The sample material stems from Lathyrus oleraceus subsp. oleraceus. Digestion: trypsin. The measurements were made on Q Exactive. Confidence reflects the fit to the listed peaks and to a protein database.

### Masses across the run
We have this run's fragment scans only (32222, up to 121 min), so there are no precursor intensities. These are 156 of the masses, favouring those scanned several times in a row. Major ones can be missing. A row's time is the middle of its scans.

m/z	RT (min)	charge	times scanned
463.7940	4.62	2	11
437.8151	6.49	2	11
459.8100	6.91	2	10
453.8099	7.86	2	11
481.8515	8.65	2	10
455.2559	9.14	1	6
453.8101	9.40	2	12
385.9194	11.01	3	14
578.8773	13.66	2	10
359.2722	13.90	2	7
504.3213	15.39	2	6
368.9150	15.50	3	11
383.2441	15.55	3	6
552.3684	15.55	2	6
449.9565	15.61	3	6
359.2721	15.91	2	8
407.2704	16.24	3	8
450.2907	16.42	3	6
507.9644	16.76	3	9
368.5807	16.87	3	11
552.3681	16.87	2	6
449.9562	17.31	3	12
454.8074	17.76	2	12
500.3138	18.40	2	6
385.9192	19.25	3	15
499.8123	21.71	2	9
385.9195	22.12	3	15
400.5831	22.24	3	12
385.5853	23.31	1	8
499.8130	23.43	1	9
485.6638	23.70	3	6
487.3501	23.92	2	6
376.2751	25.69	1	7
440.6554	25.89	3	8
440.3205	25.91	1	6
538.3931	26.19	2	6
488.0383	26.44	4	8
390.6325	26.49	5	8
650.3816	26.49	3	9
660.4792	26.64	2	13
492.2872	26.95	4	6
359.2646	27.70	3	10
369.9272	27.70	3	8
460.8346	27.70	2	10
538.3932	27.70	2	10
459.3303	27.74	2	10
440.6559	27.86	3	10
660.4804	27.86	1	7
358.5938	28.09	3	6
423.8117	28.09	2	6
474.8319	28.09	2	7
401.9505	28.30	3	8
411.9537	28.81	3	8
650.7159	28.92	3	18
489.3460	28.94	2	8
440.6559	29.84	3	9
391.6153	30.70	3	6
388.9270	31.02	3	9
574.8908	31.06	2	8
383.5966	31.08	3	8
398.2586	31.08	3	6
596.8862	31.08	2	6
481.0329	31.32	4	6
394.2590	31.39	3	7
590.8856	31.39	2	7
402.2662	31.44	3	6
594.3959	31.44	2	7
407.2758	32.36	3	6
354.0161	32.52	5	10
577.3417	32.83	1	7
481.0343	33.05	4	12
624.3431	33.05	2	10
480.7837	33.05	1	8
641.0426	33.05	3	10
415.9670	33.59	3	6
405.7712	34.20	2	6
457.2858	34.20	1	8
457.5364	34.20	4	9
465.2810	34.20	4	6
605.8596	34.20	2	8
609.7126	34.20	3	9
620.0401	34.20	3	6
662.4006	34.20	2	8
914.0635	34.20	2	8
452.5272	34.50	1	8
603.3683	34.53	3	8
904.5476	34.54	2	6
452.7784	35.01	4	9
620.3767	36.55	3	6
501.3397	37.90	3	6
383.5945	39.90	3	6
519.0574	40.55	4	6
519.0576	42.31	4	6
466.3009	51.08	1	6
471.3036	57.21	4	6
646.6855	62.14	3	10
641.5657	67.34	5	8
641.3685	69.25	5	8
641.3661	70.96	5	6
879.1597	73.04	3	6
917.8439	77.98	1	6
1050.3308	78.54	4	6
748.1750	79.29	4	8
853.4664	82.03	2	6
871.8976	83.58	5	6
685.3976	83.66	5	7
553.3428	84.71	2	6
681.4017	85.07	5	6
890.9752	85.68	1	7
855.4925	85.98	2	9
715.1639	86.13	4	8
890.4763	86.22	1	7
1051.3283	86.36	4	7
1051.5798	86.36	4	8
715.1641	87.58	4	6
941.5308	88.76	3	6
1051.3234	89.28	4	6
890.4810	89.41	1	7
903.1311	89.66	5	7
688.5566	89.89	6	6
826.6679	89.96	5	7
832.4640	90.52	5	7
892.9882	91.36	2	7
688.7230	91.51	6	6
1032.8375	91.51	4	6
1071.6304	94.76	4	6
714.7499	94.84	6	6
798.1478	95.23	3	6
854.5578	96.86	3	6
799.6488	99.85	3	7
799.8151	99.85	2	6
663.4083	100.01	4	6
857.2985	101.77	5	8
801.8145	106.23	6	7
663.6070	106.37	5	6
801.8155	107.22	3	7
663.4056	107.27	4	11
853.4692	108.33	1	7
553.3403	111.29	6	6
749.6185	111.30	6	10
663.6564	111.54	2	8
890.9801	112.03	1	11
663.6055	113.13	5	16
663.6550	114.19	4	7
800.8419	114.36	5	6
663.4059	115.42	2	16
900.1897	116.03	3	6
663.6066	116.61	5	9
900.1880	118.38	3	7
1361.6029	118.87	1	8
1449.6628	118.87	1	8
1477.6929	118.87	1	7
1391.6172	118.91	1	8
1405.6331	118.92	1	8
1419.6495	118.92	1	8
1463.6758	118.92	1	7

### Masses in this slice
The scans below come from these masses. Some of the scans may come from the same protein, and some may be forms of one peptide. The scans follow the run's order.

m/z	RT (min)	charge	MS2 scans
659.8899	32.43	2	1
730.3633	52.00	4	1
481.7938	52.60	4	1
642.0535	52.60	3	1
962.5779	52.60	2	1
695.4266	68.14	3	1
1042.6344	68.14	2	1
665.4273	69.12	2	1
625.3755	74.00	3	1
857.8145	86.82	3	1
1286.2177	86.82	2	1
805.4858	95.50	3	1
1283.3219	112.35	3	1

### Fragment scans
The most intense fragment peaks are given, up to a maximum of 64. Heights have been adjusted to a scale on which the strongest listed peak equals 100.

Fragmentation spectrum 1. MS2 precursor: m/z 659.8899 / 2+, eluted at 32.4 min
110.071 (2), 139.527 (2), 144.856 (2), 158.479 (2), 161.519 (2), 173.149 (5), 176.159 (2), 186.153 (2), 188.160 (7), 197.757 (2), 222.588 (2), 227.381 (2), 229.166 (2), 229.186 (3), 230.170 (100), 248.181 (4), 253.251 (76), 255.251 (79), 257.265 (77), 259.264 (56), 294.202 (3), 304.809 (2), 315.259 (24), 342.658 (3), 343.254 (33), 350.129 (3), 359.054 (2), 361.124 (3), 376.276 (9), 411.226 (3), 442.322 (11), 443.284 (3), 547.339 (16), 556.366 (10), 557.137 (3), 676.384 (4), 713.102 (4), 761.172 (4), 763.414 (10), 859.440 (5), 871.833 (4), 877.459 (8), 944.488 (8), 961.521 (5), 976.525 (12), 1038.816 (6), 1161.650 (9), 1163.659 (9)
Explained peaks:
m/z 376.276: y1 +K[TMT6plex]
m/z 547.339: y3 +GN
m/z 676.384: y4 +E
m/z 763.414: y5 +S
m/z 877.459: y6 +N
m/z 976.525: y7 +V
m/z 343.254: b1 +[TMT6plex]-I
m/z 442.322: b2 +V
m/z 556.366: b3 +N
m/z 859.440: y6-H2O
m/z 315.259: a1
m/z 230.170: intact tag
Candidate: [TMT6plex]-IVNSEGNK[TMT6plex] 0.99
Protein: Cupin type-1 domain-containing protein (KIW84_063801, A0A9D4W9W0)

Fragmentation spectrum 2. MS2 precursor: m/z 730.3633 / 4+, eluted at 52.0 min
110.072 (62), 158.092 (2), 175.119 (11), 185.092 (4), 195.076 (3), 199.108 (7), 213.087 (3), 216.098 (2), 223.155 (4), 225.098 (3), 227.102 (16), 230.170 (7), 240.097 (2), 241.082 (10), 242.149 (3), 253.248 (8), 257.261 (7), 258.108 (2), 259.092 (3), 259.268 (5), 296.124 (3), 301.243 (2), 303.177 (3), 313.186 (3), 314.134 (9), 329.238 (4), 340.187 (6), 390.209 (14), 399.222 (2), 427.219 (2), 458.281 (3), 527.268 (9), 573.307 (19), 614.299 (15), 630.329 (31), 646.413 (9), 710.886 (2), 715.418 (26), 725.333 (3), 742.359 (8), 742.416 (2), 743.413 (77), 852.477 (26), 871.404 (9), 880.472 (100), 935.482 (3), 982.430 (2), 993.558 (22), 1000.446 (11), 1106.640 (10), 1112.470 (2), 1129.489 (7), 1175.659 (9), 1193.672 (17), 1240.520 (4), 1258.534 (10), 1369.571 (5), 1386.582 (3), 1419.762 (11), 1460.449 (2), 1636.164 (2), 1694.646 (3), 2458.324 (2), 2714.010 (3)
Explained peaks:
m/z 175.119: y1 +R
m/z 303.177: y2 +Q
m/z 390.209: y3 +S
m/z 527.268: y4 +H
m/z 614.299: y5 +S
m/z 742.359: y6 +Q
m/z 871.404: y7 +E
m/z 1000.446: y8 +E
m/z 1129.489: y9 +E
m/z 1258.534: y10 +E
m/z 1386.582: y11 +Q
m/z 329.238: b1 +[TMT6plex]-V
m/z 458.281: b2 +E
m/z 573.307: b3 +D
m/z 630.329: b4 +G
m/z 743.413: b5 +L
m/z 880.472: b6 +H
m/z 993.558: b7 +I
m/z 1106.640: b8 +I
m/z 1193.672: b9 +S
m/z 1419.762: b11 +PE
m/z 158.092: y1-NH3
m/z 725.333: y6-NH3
m/z 982.430: y8-H2O
m/z 1240.520: y10-H2O
m/z 1369.571: y11-NH3
m/z 1175.659: b9-H2O
m/z 301.243: a1
m/z 715.418: a5
m/z 852.477: a6
m/z 185.092: SP internal
m/z 199.108: PE-CO internal
m/z 216.098: QS internal
m/z 225.098: SH internal
m/z 227.102: PE internal
m/z 240.097: QE-H2O internal
m/z 241.082: EE-H2O internal
m/z 242.149: LQ internal
m/z 258.108: QE internal
m/z 259.092: EE internal
m/z 296.124: SPE-H2O internal
m/z 314.134: SPE internal
m/z 340.187: PEL internal
m/z 427.219: ISPE internal
m/z 110.072: immonium H
m/z 230.170: intact tag
Candidate: [TMT6plex]-VEDGLHIISPELQEEEEQSHSQR 0.99
Protein: Cupin type-1 domain-containing protein (KIW84_063801, A0A9D4W9W0)

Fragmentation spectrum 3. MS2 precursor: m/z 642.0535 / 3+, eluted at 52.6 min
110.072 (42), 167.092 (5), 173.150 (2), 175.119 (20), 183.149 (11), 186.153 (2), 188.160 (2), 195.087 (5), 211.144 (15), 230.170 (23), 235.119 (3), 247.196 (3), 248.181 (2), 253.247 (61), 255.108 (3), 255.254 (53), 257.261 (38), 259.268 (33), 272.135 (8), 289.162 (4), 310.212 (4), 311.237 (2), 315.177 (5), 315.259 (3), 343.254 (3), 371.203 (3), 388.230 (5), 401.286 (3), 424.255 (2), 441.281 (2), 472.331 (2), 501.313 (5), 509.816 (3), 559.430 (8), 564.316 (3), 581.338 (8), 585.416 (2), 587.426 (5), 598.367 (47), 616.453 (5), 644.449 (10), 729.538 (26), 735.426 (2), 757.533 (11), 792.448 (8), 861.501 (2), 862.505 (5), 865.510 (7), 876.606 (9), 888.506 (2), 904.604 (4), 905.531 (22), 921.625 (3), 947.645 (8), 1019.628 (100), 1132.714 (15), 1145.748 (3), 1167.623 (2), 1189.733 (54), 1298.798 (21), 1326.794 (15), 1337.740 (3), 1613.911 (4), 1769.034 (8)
Explained peaks:
m/z 175.119: y1 +R
m/z 289.162: y2 +N
m/z 388.230: y3 +V
m/z 501.313: y4 +L
m/z 598.367: y5 +P
m/z 735.426: y6 +H
m/z 792.448: y7 +G
m/z 905.531: y8 +L
m/z 1167.623: y10 +FD
m/z 1337.740: y12 +GL
m/z 587.426: b1 +[TMT6plex]-K[TMT6plex]
m/z 644.449: b2 +G
m/z 757.533: b3 +L
m/z 904.604: b4 +F
m/z 1019.628: b5 +D
m/z 1132.714: b6 +L
m/z 1189.733: b7 +G
m/z 1326.794: b8 +H
m/z 272.135: y2-NH3
m/z 371.203: y3-NH3
m/z 581.338: y5-NH3
m/z 888.506: y8-NH3
m/z 559.430: a1
m/z 616.453: a2
m/z 729.538: a3
m/z 876.606: a4
m/z 1298.798: a8
m/z 167.092: GH-CO internal
m/z 183.149: PL-CO internal
m/z 195.087: GH internal
m/z 211.144: PL internal
m/z 235.119: HP internal
m/z 310.212: PLV internal
m/z 424.255: PLVN internal
m/z 110.072: immonium H
m/z 230.170: intact tag
Candidate: [TMT6plex]-K[TMT6plex]GLFDLGHPLVNR 0.99
Protein: Outer envelope pore protein 16-2, chloroplastic (KIW84_014402, A0A9D5GZ63)

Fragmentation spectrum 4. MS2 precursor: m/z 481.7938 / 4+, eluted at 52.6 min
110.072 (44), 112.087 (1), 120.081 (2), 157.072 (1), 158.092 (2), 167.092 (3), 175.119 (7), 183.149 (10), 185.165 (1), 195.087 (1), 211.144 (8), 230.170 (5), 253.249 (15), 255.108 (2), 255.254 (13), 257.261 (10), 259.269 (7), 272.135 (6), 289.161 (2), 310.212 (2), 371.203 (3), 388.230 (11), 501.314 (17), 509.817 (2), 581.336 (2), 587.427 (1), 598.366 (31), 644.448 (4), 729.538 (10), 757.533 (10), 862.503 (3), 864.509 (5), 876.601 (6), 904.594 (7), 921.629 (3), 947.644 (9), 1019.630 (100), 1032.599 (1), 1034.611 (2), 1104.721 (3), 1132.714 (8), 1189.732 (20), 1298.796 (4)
Same neutral mass as scan 3, at another charge and at about the same time. The peaks in common include that scan's b5, b6, b7, y1, y2, y3, y4 and y5.
Explained peaks:
m/z 175.119: y1 +R
m/z 289.161: y2 +N
m/z 388.230: y3 +V
m/z 501.314: y4 +L
m/z 598.366: y5 +P
m/z 587.427: b1 +[TMT6plex]-K[TMT6plex]
m/z 644.448: b2 +G
m/z 757.533: b3 +L
m/z 904.594: b4 +F
m/z 1019.630: b5 +D
m/z 1132.714: b6 +L
m/z 1189.732: b7 +G
m/z 158.092: y1-NH3
m/z 272.135: y2-NH3
m/z 371.203: y3-NH3
m/z 581.336: y5-NH3
m/z 729.538: a3
m/z 876.601: a4
m/z 1104.721: a6
m/z 167.092: GH-CO internal
m/z 183.149: PL-CO internal
m/z 195.087: GH internal
m/z 211.144: PL internal
m/z 310.212: PLV internal
m/z 110.072: immonium H
m/z 112.087: immonium R-NH3
m/z 120.081: immonium F
m/z 230.170: intact tag
Candidate: [TMT6plex]-K[TMT6plex]GLFDLGHPLVNR 0.99
Protein: Outer envelope pore protein 16-2, chloroplastic (KIW84_014402, A0A9D5GZ63)

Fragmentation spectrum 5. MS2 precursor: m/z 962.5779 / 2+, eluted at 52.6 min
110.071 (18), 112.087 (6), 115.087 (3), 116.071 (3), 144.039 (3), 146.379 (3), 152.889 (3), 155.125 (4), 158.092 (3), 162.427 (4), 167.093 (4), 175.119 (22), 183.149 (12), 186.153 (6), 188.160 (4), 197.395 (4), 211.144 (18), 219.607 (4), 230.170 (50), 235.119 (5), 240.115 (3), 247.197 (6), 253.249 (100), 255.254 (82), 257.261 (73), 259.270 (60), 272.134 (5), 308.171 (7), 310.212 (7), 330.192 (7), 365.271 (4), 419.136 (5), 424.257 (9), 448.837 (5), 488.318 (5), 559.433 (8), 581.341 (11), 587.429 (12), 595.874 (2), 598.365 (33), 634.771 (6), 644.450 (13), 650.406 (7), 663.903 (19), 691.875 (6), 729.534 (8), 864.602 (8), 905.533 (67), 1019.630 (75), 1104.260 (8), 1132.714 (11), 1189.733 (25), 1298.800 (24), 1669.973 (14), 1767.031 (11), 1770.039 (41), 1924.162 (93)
Same neutral mass as scan 3, in a different charge state and at about the same time. Recurring here: that scan's b1, b2, b5, b6, b7, y1, y5 and y8.
Explained peaks:
m/z 175.119: y1 +R
m/z 598.365: y5
m/z 905.533: y8 +LGH
m/z 587.429: b1 +[TMT6plex]-K[TMT6plex]
m/z 644.450: b2 +G
m/z 1019.630: b5 +LFD
m/z 1132.714: b6 +L
m/z 1189.733: b7 +G
m/z 663.903: b8++ +H
m/z 158.092: y1-NH3
m/z 272.134: y2-NH3
m/z 581.341: y5-NH3
m/z 559.433: a1
m/z 729.534: a3
m/z 1924.162: p
m/z 308.171: LGH internal
m/z 310.212: PLV internal
m/z 424.257: PLVN internal
m/z 110.071: immonium H
m/z 112.087: immonium R-NH3
m/z 230.170: intact tag
Candidate: [TMT6plex]-K[TMT6plex]GLFDLGHPLVNR 0.99
Protein: Outer envelope pore protein 16-2, chloroplastic (KIW84_014402, A0A9D5GZ63)

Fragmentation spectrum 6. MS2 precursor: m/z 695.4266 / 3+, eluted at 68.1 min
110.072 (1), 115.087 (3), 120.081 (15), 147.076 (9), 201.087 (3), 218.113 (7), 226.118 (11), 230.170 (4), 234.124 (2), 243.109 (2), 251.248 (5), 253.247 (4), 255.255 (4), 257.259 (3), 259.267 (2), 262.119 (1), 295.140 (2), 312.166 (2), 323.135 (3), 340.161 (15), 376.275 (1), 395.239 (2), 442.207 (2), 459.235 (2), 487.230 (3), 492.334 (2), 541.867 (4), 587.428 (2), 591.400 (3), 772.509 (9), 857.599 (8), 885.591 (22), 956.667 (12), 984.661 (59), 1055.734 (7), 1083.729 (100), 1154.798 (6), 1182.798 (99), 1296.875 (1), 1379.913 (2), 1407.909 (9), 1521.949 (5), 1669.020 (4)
Explained peaks:
m/z 147.076: y1 +Q
m/z 218.113: y2 +A
m/z 587.428: b1 +[TMT6plex]-K[TMT6plex]
m/z 772.509: b3 +GQ
m/z 885.591: b4 +L
m/z 984.661: b5 +V
m/z 1083.729: b6 +V
m/z 1182.798: b7 +V
m/z 1407.909: b9 +PQ
m/z 1521.949: b10 +N
m/z 1669.020: b11 +F
m/z 201.087: y2-NH3
m/z 857.599: a4
m/z 956.667: a5
m/z 1055.734: a6
m/z 1154.798: a7
m/z 1379.913: a9
m/z 226.118: PQ internal
m/z 234.124: NF-CO internal
m/z 243.109: QN internal
m/z 262.119: NF internal
m/z 340.161: PQN internal
m/z 487.230: PQNF internal
m/z 120.081: immonium F
m/z 230.170: intact tag
Candidate: [TMT6plex]-K[TMT6plex]GQLVVVPQNFVVAQ 0.99
Protein: Cupin type-1 domain-containing protein (KIW84_063801, A0A9D4W9W0)

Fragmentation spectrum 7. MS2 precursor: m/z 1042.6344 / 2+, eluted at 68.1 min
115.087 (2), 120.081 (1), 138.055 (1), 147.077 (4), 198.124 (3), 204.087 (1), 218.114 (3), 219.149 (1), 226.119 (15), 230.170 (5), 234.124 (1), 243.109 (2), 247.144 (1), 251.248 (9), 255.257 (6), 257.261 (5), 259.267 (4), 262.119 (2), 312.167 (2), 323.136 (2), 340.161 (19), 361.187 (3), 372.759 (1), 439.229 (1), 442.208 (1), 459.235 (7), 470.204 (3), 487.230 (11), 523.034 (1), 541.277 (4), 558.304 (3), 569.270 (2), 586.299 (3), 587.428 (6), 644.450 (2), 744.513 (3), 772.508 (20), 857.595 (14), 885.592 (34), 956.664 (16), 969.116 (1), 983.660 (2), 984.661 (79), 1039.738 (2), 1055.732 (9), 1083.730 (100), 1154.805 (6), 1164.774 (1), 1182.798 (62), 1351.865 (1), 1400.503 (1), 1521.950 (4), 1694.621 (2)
Same neutral mass as scan 6, at another charge and at about the same time. Recurring here: scan 6's b3, b4, b5, b6, b7, b10, y1 and y2.
Explained peaks:
m/z 147.077: y1 +Q
m/z 218.114: y2 +A
m/z 587.428: b1 +[TMT6plex]-K[TMT6plex]
m/z 644.450: b2 +G
m/z 772.508: b3 +Q
m/z 885.592: b4 +L
m/z 984.661: b5 +V
m/z 1083.730: b6 +V
m/z 1182.798: b7 +V
m/z 1521.950: b10 +PQN
m/z 744.513: a3
m/z 857.595: a4
m/z 956.664: a5
m/z 1055.732: a6
m/z 1154.805: a7
m/z 198.124: PQ-CO internal
m/z 219.149: FV-CO internal
m/z 226.119: PQ internal
m/z 234.124: NF-CO internal
m/z 243.109: QN internal
m/z 247.144: FV internal
m/z 262.119: NF internal
m/z 340.161: PQN internal
m/z 361.187: NFV internal
m/z 439.229: VPQN internal
m/z 487.230: PQNF internal
m/z 586.299: PQNFV internal
m/z 120.081: immonium F
m/z 230.170: intact tag
Candidate: [TMT6plex]-K[TMT6plex]GQLVVVPQNFVVAQ 0.99
Protein: Cupin type-1 domain-containing protein (KIW84_063801, A0A9D4W9W0)

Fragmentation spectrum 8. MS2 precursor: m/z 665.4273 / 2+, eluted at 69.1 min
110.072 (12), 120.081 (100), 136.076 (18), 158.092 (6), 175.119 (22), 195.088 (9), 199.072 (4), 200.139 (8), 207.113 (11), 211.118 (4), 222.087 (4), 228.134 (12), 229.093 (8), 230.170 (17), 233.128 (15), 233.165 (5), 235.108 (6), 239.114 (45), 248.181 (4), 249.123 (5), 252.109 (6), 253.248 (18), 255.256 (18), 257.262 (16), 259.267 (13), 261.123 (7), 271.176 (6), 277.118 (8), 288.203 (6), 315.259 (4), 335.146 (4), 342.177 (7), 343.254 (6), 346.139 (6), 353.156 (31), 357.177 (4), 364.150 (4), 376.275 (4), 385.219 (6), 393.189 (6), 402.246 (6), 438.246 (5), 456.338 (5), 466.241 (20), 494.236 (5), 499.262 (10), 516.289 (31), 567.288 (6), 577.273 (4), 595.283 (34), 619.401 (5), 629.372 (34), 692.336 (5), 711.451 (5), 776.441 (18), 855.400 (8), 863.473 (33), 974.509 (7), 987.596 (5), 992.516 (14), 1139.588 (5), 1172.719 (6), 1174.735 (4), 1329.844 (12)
Explained peaks:
m/z 175.119: y1 +R
m/z 288.203: y2 +L
m/z 711.451: y7
m/z 987.596: y9 +LY
m/z 343.254: b1 +[TMT6plex]-I
m/z 456.338: b2 +L
m/z 619.401: b3 +Y
m/z 158.092: y1-NH3
m/z 271.176: y2-NH3
m/z 315.259: a1
m/z 1329.844: p
m/z 136.076: immonium Y
m/z 230.170: intact tag
Candidate: [TMT6plex]-ILYPGVGILR 0.90
Protein: Transferring glycosyl group transferase (KIW84_051813, A0A9D4WL02)

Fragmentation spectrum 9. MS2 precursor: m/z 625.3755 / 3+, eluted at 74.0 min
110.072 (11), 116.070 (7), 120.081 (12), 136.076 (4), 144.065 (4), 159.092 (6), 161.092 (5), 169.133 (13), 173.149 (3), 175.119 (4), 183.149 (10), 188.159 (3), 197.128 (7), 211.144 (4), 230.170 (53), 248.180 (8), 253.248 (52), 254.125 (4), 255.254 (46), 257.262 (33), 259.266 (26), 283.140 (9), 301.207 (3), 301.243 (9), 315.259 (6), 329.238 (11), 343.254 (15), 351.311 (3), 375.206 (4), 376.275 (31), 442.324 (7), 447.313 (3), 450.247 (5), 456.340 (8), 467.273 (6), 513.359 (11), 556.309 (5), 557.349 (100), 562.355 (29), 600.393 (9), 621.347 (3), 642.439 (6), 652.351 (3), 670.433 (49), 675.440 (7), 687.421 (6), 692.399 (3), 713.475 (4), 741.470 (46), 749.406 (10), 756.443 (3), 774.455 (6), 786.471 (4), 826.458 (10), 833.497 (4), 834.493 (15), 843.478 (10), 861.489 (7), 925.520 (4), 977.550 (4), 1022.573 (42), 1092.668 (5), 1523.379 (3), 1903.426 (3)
Explained peaks:
m/z 376.275: y1 +K[TMT6plex]
m/z 562.355: y2 +W
m/z 675.440: y3 +I
m/z 343.254: b1 +[TMT6plex]-L
m/z 456.340: b2 +L
m/z 513.359: b3 +G
m/z 600.393: b4 +S
m/z 687.421: b5 +S
m/z 774.455: b6 +S
m/z 861.489: b7 +S
m/z 786.471: y4-NH3
m/z 756.443: b6-H2O
m/z 843.478: b7-H2O
m/z 315.259: a1
m/z 833.497: a7
m/z 159.092: immonium W
m/z 230.170: intact tag
Candidate: [TMT6plex]-LLGSSSSPIQIWK[TMT6plex] 0.99
Protein: FGGY carbohydrate kinase domain-containing protein (KIW84_040398, A0A9D5AQ10)

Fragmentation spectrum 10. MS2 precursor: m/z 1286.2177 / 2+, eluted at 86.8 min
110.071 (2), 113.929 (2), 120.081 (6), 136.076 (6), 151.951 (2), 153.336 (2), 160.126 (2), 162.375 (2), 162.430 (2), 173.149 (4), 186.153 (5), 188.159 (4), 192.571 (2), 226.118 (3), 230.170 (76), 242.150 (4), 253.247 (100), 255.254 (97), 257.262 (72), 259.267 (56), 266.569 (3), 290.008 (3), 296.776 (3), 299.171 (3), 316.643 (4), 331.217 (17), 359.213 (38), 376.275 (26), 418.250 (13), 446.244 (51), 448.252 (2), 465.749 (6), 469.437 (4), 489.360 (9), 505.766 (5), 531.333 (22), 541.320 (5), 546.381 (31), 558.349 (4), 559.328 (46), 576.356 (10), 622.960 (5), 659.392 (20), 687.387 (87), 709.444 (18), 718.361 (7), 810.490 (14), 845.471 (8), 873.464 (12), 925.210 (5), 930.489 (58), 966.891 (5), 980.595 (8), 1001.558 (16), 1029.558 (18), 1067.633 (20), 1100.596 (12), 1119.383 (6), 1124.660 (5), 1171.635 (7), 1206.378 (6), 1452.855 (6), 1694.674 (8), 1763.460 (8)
Explained peaks:
m/z 376.275: y1 +K[TMT6plex]
m/z 489.360: y2 +L
m/z 546.381: y3 +G
m/z 709.444: y4 +Y
m/z 810.490: y5 +T
m/z 980.595: y7 +GL
m/z 1067.633: y8 +S
m/z 359.213: b1 +[TMT6plex]-E
m/z 446.244: b2 +S
m/z 559.328: b3 +L
m/z 687.387: b4 +Q
m/z 873.464: b5 +W
m/z 930.489: b6 +G
m/z 1029.558: b7 +V
m/z 1100.596: b8 +A
m/z 1171.635: b9 +A
m/z 541.320: b3-H2O
m/z 331.217: a1
m/z 418.250: a2
m/z 531.333: a3
m/z 659.392: a4
m/z 845.471: a5
m/z 1001.558: a7
m/z 242.150: LQ internal
m/z 299.171: GVAA internal
m/z 136.076: immonium Y
m/z 230.170: intact tag
Candidate: [TMT6plex]-ESLQWGVAAGLYSGLTYGLK[TMT6plex] 0.99
Protein: Outer envelope pore protein 16-2, chloroplastic (KIW84_014402, A0A9D5GZ63)

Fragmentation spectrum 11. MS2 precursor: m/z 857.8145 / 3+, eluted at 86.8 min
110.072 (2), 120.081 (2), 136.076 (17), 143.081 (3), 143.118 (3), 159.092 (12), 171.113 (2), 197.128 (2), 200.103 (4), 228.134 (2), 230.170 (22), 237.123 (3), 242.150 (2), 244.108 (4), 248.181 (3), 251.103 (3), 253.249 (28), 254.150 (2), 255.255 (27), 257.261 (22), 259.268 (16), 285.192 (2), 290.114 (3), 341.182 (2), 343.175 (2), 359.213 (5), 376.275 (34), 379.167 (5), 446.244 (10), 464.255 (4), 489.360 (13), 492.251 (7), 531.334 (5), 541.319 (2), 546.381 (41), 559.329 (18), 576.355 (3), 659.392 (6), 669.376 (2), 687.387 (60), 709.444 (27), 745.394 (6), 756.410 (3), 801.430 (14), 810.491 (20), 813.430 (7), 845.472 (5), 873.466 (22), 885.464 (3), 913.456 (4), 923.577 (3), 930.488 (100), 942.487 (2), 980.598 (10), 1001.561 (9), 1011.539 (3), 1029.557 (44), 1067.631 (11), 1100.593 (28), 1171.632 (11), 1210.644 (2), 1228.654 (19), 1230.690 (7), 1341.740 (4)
Same neutral mass as scan 10, at another charge and at about the same time. The peaks in common include that scan's b9, y1, y2, y3, y4, y5, y7 and y8.
Explained peaks:
m/z 376.275: y1 +K[TMT6plex]
m/z 489.360: y2 +L
m/z 546.381: y3 +G
m/z 709.444: y4 +Y
m/z 810.491: y5 +T
m/z 923.577: y6 +L
m/z 980.598: y7 +G
m/z 1067.631: y8 +S
m/z 1230.690: y9 +Y
m/z 359.213: b1 +[TMT6plex]-E
m/z 446.244: b2 +S
m/z 559.329: b3 +L
m/z 687.387: b4 +Q
m/z 873.466: b5 +W
m/z 930.488: b6 +G
m/z 1029.557: b7 +V
m/z 1100.593: b8 +A
m/z 1171.632: b9 +A
m/z 1228.654: b10 +G
m/z 1341.740: b11 +L
m/z 541.319: b3-H2O
m/z 669.376: b4-H2O
m/z 913.456: b6-NH3
m/z 1011.539: b7-H2O
m/z 1210.644: b10-H2O
m/z 531.334: a3
m/z 659.392: a4
m/z 845.472: a5
m/z 1001.561: a7
m/z 143.081: AA internal
m/z 143.118: VA-CO internal
m/z 171.113: VA internal
m/z 200.103: AAG internal
m/z 228.134: GVA internal
m/z 242.150: LQ internal
m/z 244.108: WG internal
m/z 251.103: YS internal
m/z 343.175: WGV internal
m/z 136.076: immonium Y
m/z 159.092: immonium W
m/z 230.170: intact tag
Candidate: [TMT6plex]-ESLQWGVAAGLYSGLTYGLK[TMT6plex] 0.99
Protein: Outer envelope pore protein 16-2, chloroplastic (KIW84_014402, A0A9D5GZ63)

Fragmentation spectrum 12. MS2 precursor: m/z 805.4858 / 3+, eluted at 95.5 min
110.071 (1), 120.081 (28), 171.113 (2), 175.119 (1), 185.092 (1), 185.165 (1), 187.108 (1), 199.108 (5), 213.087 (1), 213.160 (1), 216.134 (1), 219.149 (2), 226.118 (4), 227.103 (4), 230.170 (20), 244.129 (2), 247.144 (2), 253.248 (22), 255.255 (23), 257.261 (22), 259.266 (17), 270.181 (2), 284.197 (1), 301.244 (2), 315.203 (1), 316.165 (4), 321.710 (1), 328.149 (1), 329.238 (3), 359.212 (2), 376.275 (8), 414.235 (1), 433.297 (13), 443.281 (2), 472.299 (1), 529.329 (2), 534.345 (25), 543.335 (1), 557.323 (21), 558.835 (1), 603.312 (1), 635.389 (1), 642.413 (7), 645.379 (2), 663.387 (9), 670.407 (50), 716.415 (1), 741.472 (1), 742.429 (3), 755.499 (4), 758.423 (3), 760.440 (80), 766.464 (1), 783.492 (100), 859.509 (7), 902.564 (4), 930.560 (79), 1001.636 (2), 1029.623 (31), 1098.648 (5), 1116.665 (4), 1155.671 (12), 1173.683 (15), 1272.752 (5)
Explained peaks:
m/z 376.275: y1 +K[TMT6plex]
m/z 433.297: y2 +G
m/z 534.345: y3 +T
m/z 663.387: y4 +E
m/z 760.440: y5 +P
m/z 859.509: y6 +V
m/z 329.238: b1 +[TMT6plex]-V
m/z 443.281: b2 +N
m/z 557.323: b3 +N
m/z 670.407: b4 +L
m/z 783.492: b5 +L
m/z 930.560: b6 +F
m/z 1029.623: b7 +V
m/z 1116.665: b8 +S
m/z 1173.683: b9 +G
m/z 1272.752: b10 +V
m/z 645.379: y4-H2O
m/z 742.429: y5-H2O
m/z 766.464: b5-NH3
m/z 1098.648: b8-H2O
m/z 1155.671: b9-H2O
m/z 301.244: a1
m/z 529.329: a3
m/z 642.413: a4
m/z 755.499: a5
m/z 902.564: a6
m/z 1001.636: a7
m/z 171.113: LG internal
m/z 185.165: VL-CO internal
m/z 187.108: VS internal
m/z 199.108: PE-CO internal
m/z 213.160: VL internal
m/z 219.149: FV-CO internal
m/z 226.118: VSG-H2O internal
m/z 227.103: PE internal
m/z 244.129: VSG internal
m/z 247.144: FV internal
m/z 270.181: GVL internal
m/z 284.197: LGL internal
m/z 328.149: PET internal
m/z 120.081: immonium F
m/z 230.170: intact tag
Candidate: [TMT6plex]-VNNLLFVSGVLGLVPETGK[TMT6plex] 0.99
Protein: Uncharacterized protein (KIW84_020303, A0A9D5B3X0)

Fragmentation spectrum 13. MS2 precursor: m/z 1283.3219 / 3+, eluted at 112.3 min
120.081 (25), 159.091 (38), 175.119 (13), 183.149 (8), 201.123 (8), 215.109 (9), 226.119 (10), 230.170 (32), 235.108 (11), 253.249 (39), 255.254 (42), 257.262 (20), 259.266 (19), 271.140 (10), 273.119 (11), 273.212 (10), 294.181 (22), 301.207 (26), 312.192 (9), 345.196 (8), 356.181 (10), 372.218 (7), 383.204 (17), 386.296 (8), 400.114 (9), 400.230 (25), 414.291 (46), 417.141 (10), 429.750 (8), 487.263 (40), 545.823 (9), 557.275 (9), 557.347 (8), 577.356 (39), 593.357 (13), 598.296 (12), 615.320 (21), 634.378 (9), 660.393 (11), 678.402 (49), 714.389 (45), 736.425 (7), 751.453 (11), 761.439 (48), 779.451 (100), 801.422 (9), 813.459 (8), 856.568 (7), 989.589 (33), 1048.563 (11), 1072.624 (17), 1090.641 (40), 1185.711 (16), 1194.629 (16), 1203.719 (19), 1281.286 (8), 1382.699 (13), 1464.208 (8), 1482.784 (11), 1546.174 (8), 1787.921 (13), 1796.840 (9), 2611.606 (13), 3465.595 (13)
Explained peaks:
m/z 175.119: y1 +R
m/z 400.230: y4 +PAG
m/z 487.263: y5 +S
m/z 615.320: y6 +Q
m/z 714.389: y7 +V
m/z 813.459: y8 +V
m/z 1194.629: y11 +FSF
m/z 1382.699: y13 +TS
m/z 301.207: b1 +[TMT6plex]-A
m/z 414.291: b2 +L
m/z 577.356: b3 +Y
m/z 678.402: b4 +T
m/z 779.451: b5 +T
m/z 989.589: b7 +PL
m/z 1090.641: b8 +T
m/z 1203.719: b9 +L
m/z 383.204: y4-NH3
m/z 598.296: y6-NH3
m/z 660.393: b4-H2O
m/z 761.439: b5-H2O
m/z 1072.624: b8-H2O
m/z 1185.711: b9-H2O
m/z 273.212: a1
m/z 386.296: a2
m/z 751.453: a5
m/z 201.123: VT internal
m/z 226.119: PAG internal
m/z 235.108: SF internal
m/z 271.140: GNV internal
m/z 273.119: TGN internal
m/z 294.181: TPL-H2O internal
m/z 312.192: TPL internal
m/z 417.141: WDD internal
m/z 120.081: immonium F
m/z 159.091: immonium W
m/z 230.170: intact tag
Candidate: [TMT6plex]-ALYTTPLTLWDDATGNVASFVTSFSFVVQSPAGR 0.90
Protein: a variant or close relative of Lectin (LECA, P02867)

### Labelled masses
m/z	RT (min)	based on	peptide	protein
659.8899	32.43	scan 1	[TMT6plex]-IVNSEGNK[TMT6plex]	Cupin type-1 domain-containing protein (A0A9D4W9W0)
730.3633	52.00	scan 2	[TMT6plex]-VEDGLHIISPELQEEEEQSHSQR	Cupin type-1 domain-containing protein (A0A9D4W9W0)
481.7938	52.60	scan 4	[TMT6plex]-K[TMT6plex]GLFDLGHPLVNR	Outer envelope pore protein 16-2, chloroplastic (A0A9D5GZ63)
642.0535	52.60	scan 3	[TMT6plex]-K[TMT6plex]GLFDLGHPLVNR	Outer envelope pore protein 16-2, chloroplastic (A0A9D5GZ63)
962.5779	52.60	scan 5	[TMT6plex]-K[TMT6plex]GLFDLGHPLVNR	Outer envelope pore protein 16-2, chloroplastic (A0A9D5GZ63)
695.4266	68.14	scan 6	[TMT6plex]-K[TMT6plex]GQLVVVPQNFVVAQ	Cupin type-1 domain-containing protein (A0A9D4W9W0)
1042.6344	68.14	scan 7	[TMT6plex]-K[TMT6plex]GQLVVVPQNFVVAQ	Cupin type-1 domain-containing protein (A0A9D4W9W0)
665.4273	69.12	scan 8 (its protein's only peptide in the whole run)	[TMT6plex]-ILYPGVGILR	Transferring glycosyl group transferase (A0A9D4WL02) (rests on one peptide)
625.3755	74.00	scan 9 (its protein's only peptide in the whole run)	[TMT6plex]-LLGSSSSPIQIWK[TMT6plex]	FGGY carbohydrate kinase domain-containing protein (A0A9D5AQ10) (rests on one peptide)
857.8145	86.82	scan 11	[TMT6plex]-ESLQWGVAAGLYSGLTYGLK[TMT6plex]	Outer envelope pore protein 16-2, chloroplastic (A0A9D5GZ63)
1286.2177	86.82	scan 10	[TMT6plex]-ESLQWGVAAGLYSGLTYGLK[TMT6plex]	Outer envelope pore protein 16-2, chloroplastic (A0A9D5GZ63)
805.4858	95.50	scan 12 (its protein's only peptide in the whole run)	[TMT6plex]-VNNLLFVSGVLGLVPETGK[TMT6plex]	Uncharacterized protein (A0A9D5B3X0) (rests on one peptide)
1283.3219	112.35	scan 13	[TMT6plex]-ALYTTPLTLWDDATGNVASFVTSFSFVVQSPAGR	a variant or close relative of LECA

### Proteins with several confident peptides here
- Scans 1, 2, 6 and 7: 3 peptides of Cupin type-1 domain-containing protein (KIW84_063801, A0A9D4W9W0). These scans cover residues 268-290, 472-479 and 487-501 of its 566 residues.
- Scans 3, 4, 5, 10 and 11: 2 peptides of Outer envelope pore protein 16-2, chloroplastic (KIW84_014402, A0A9D5GZ63). These scans cover residues 47-59 and 131-150 of its 205 residues.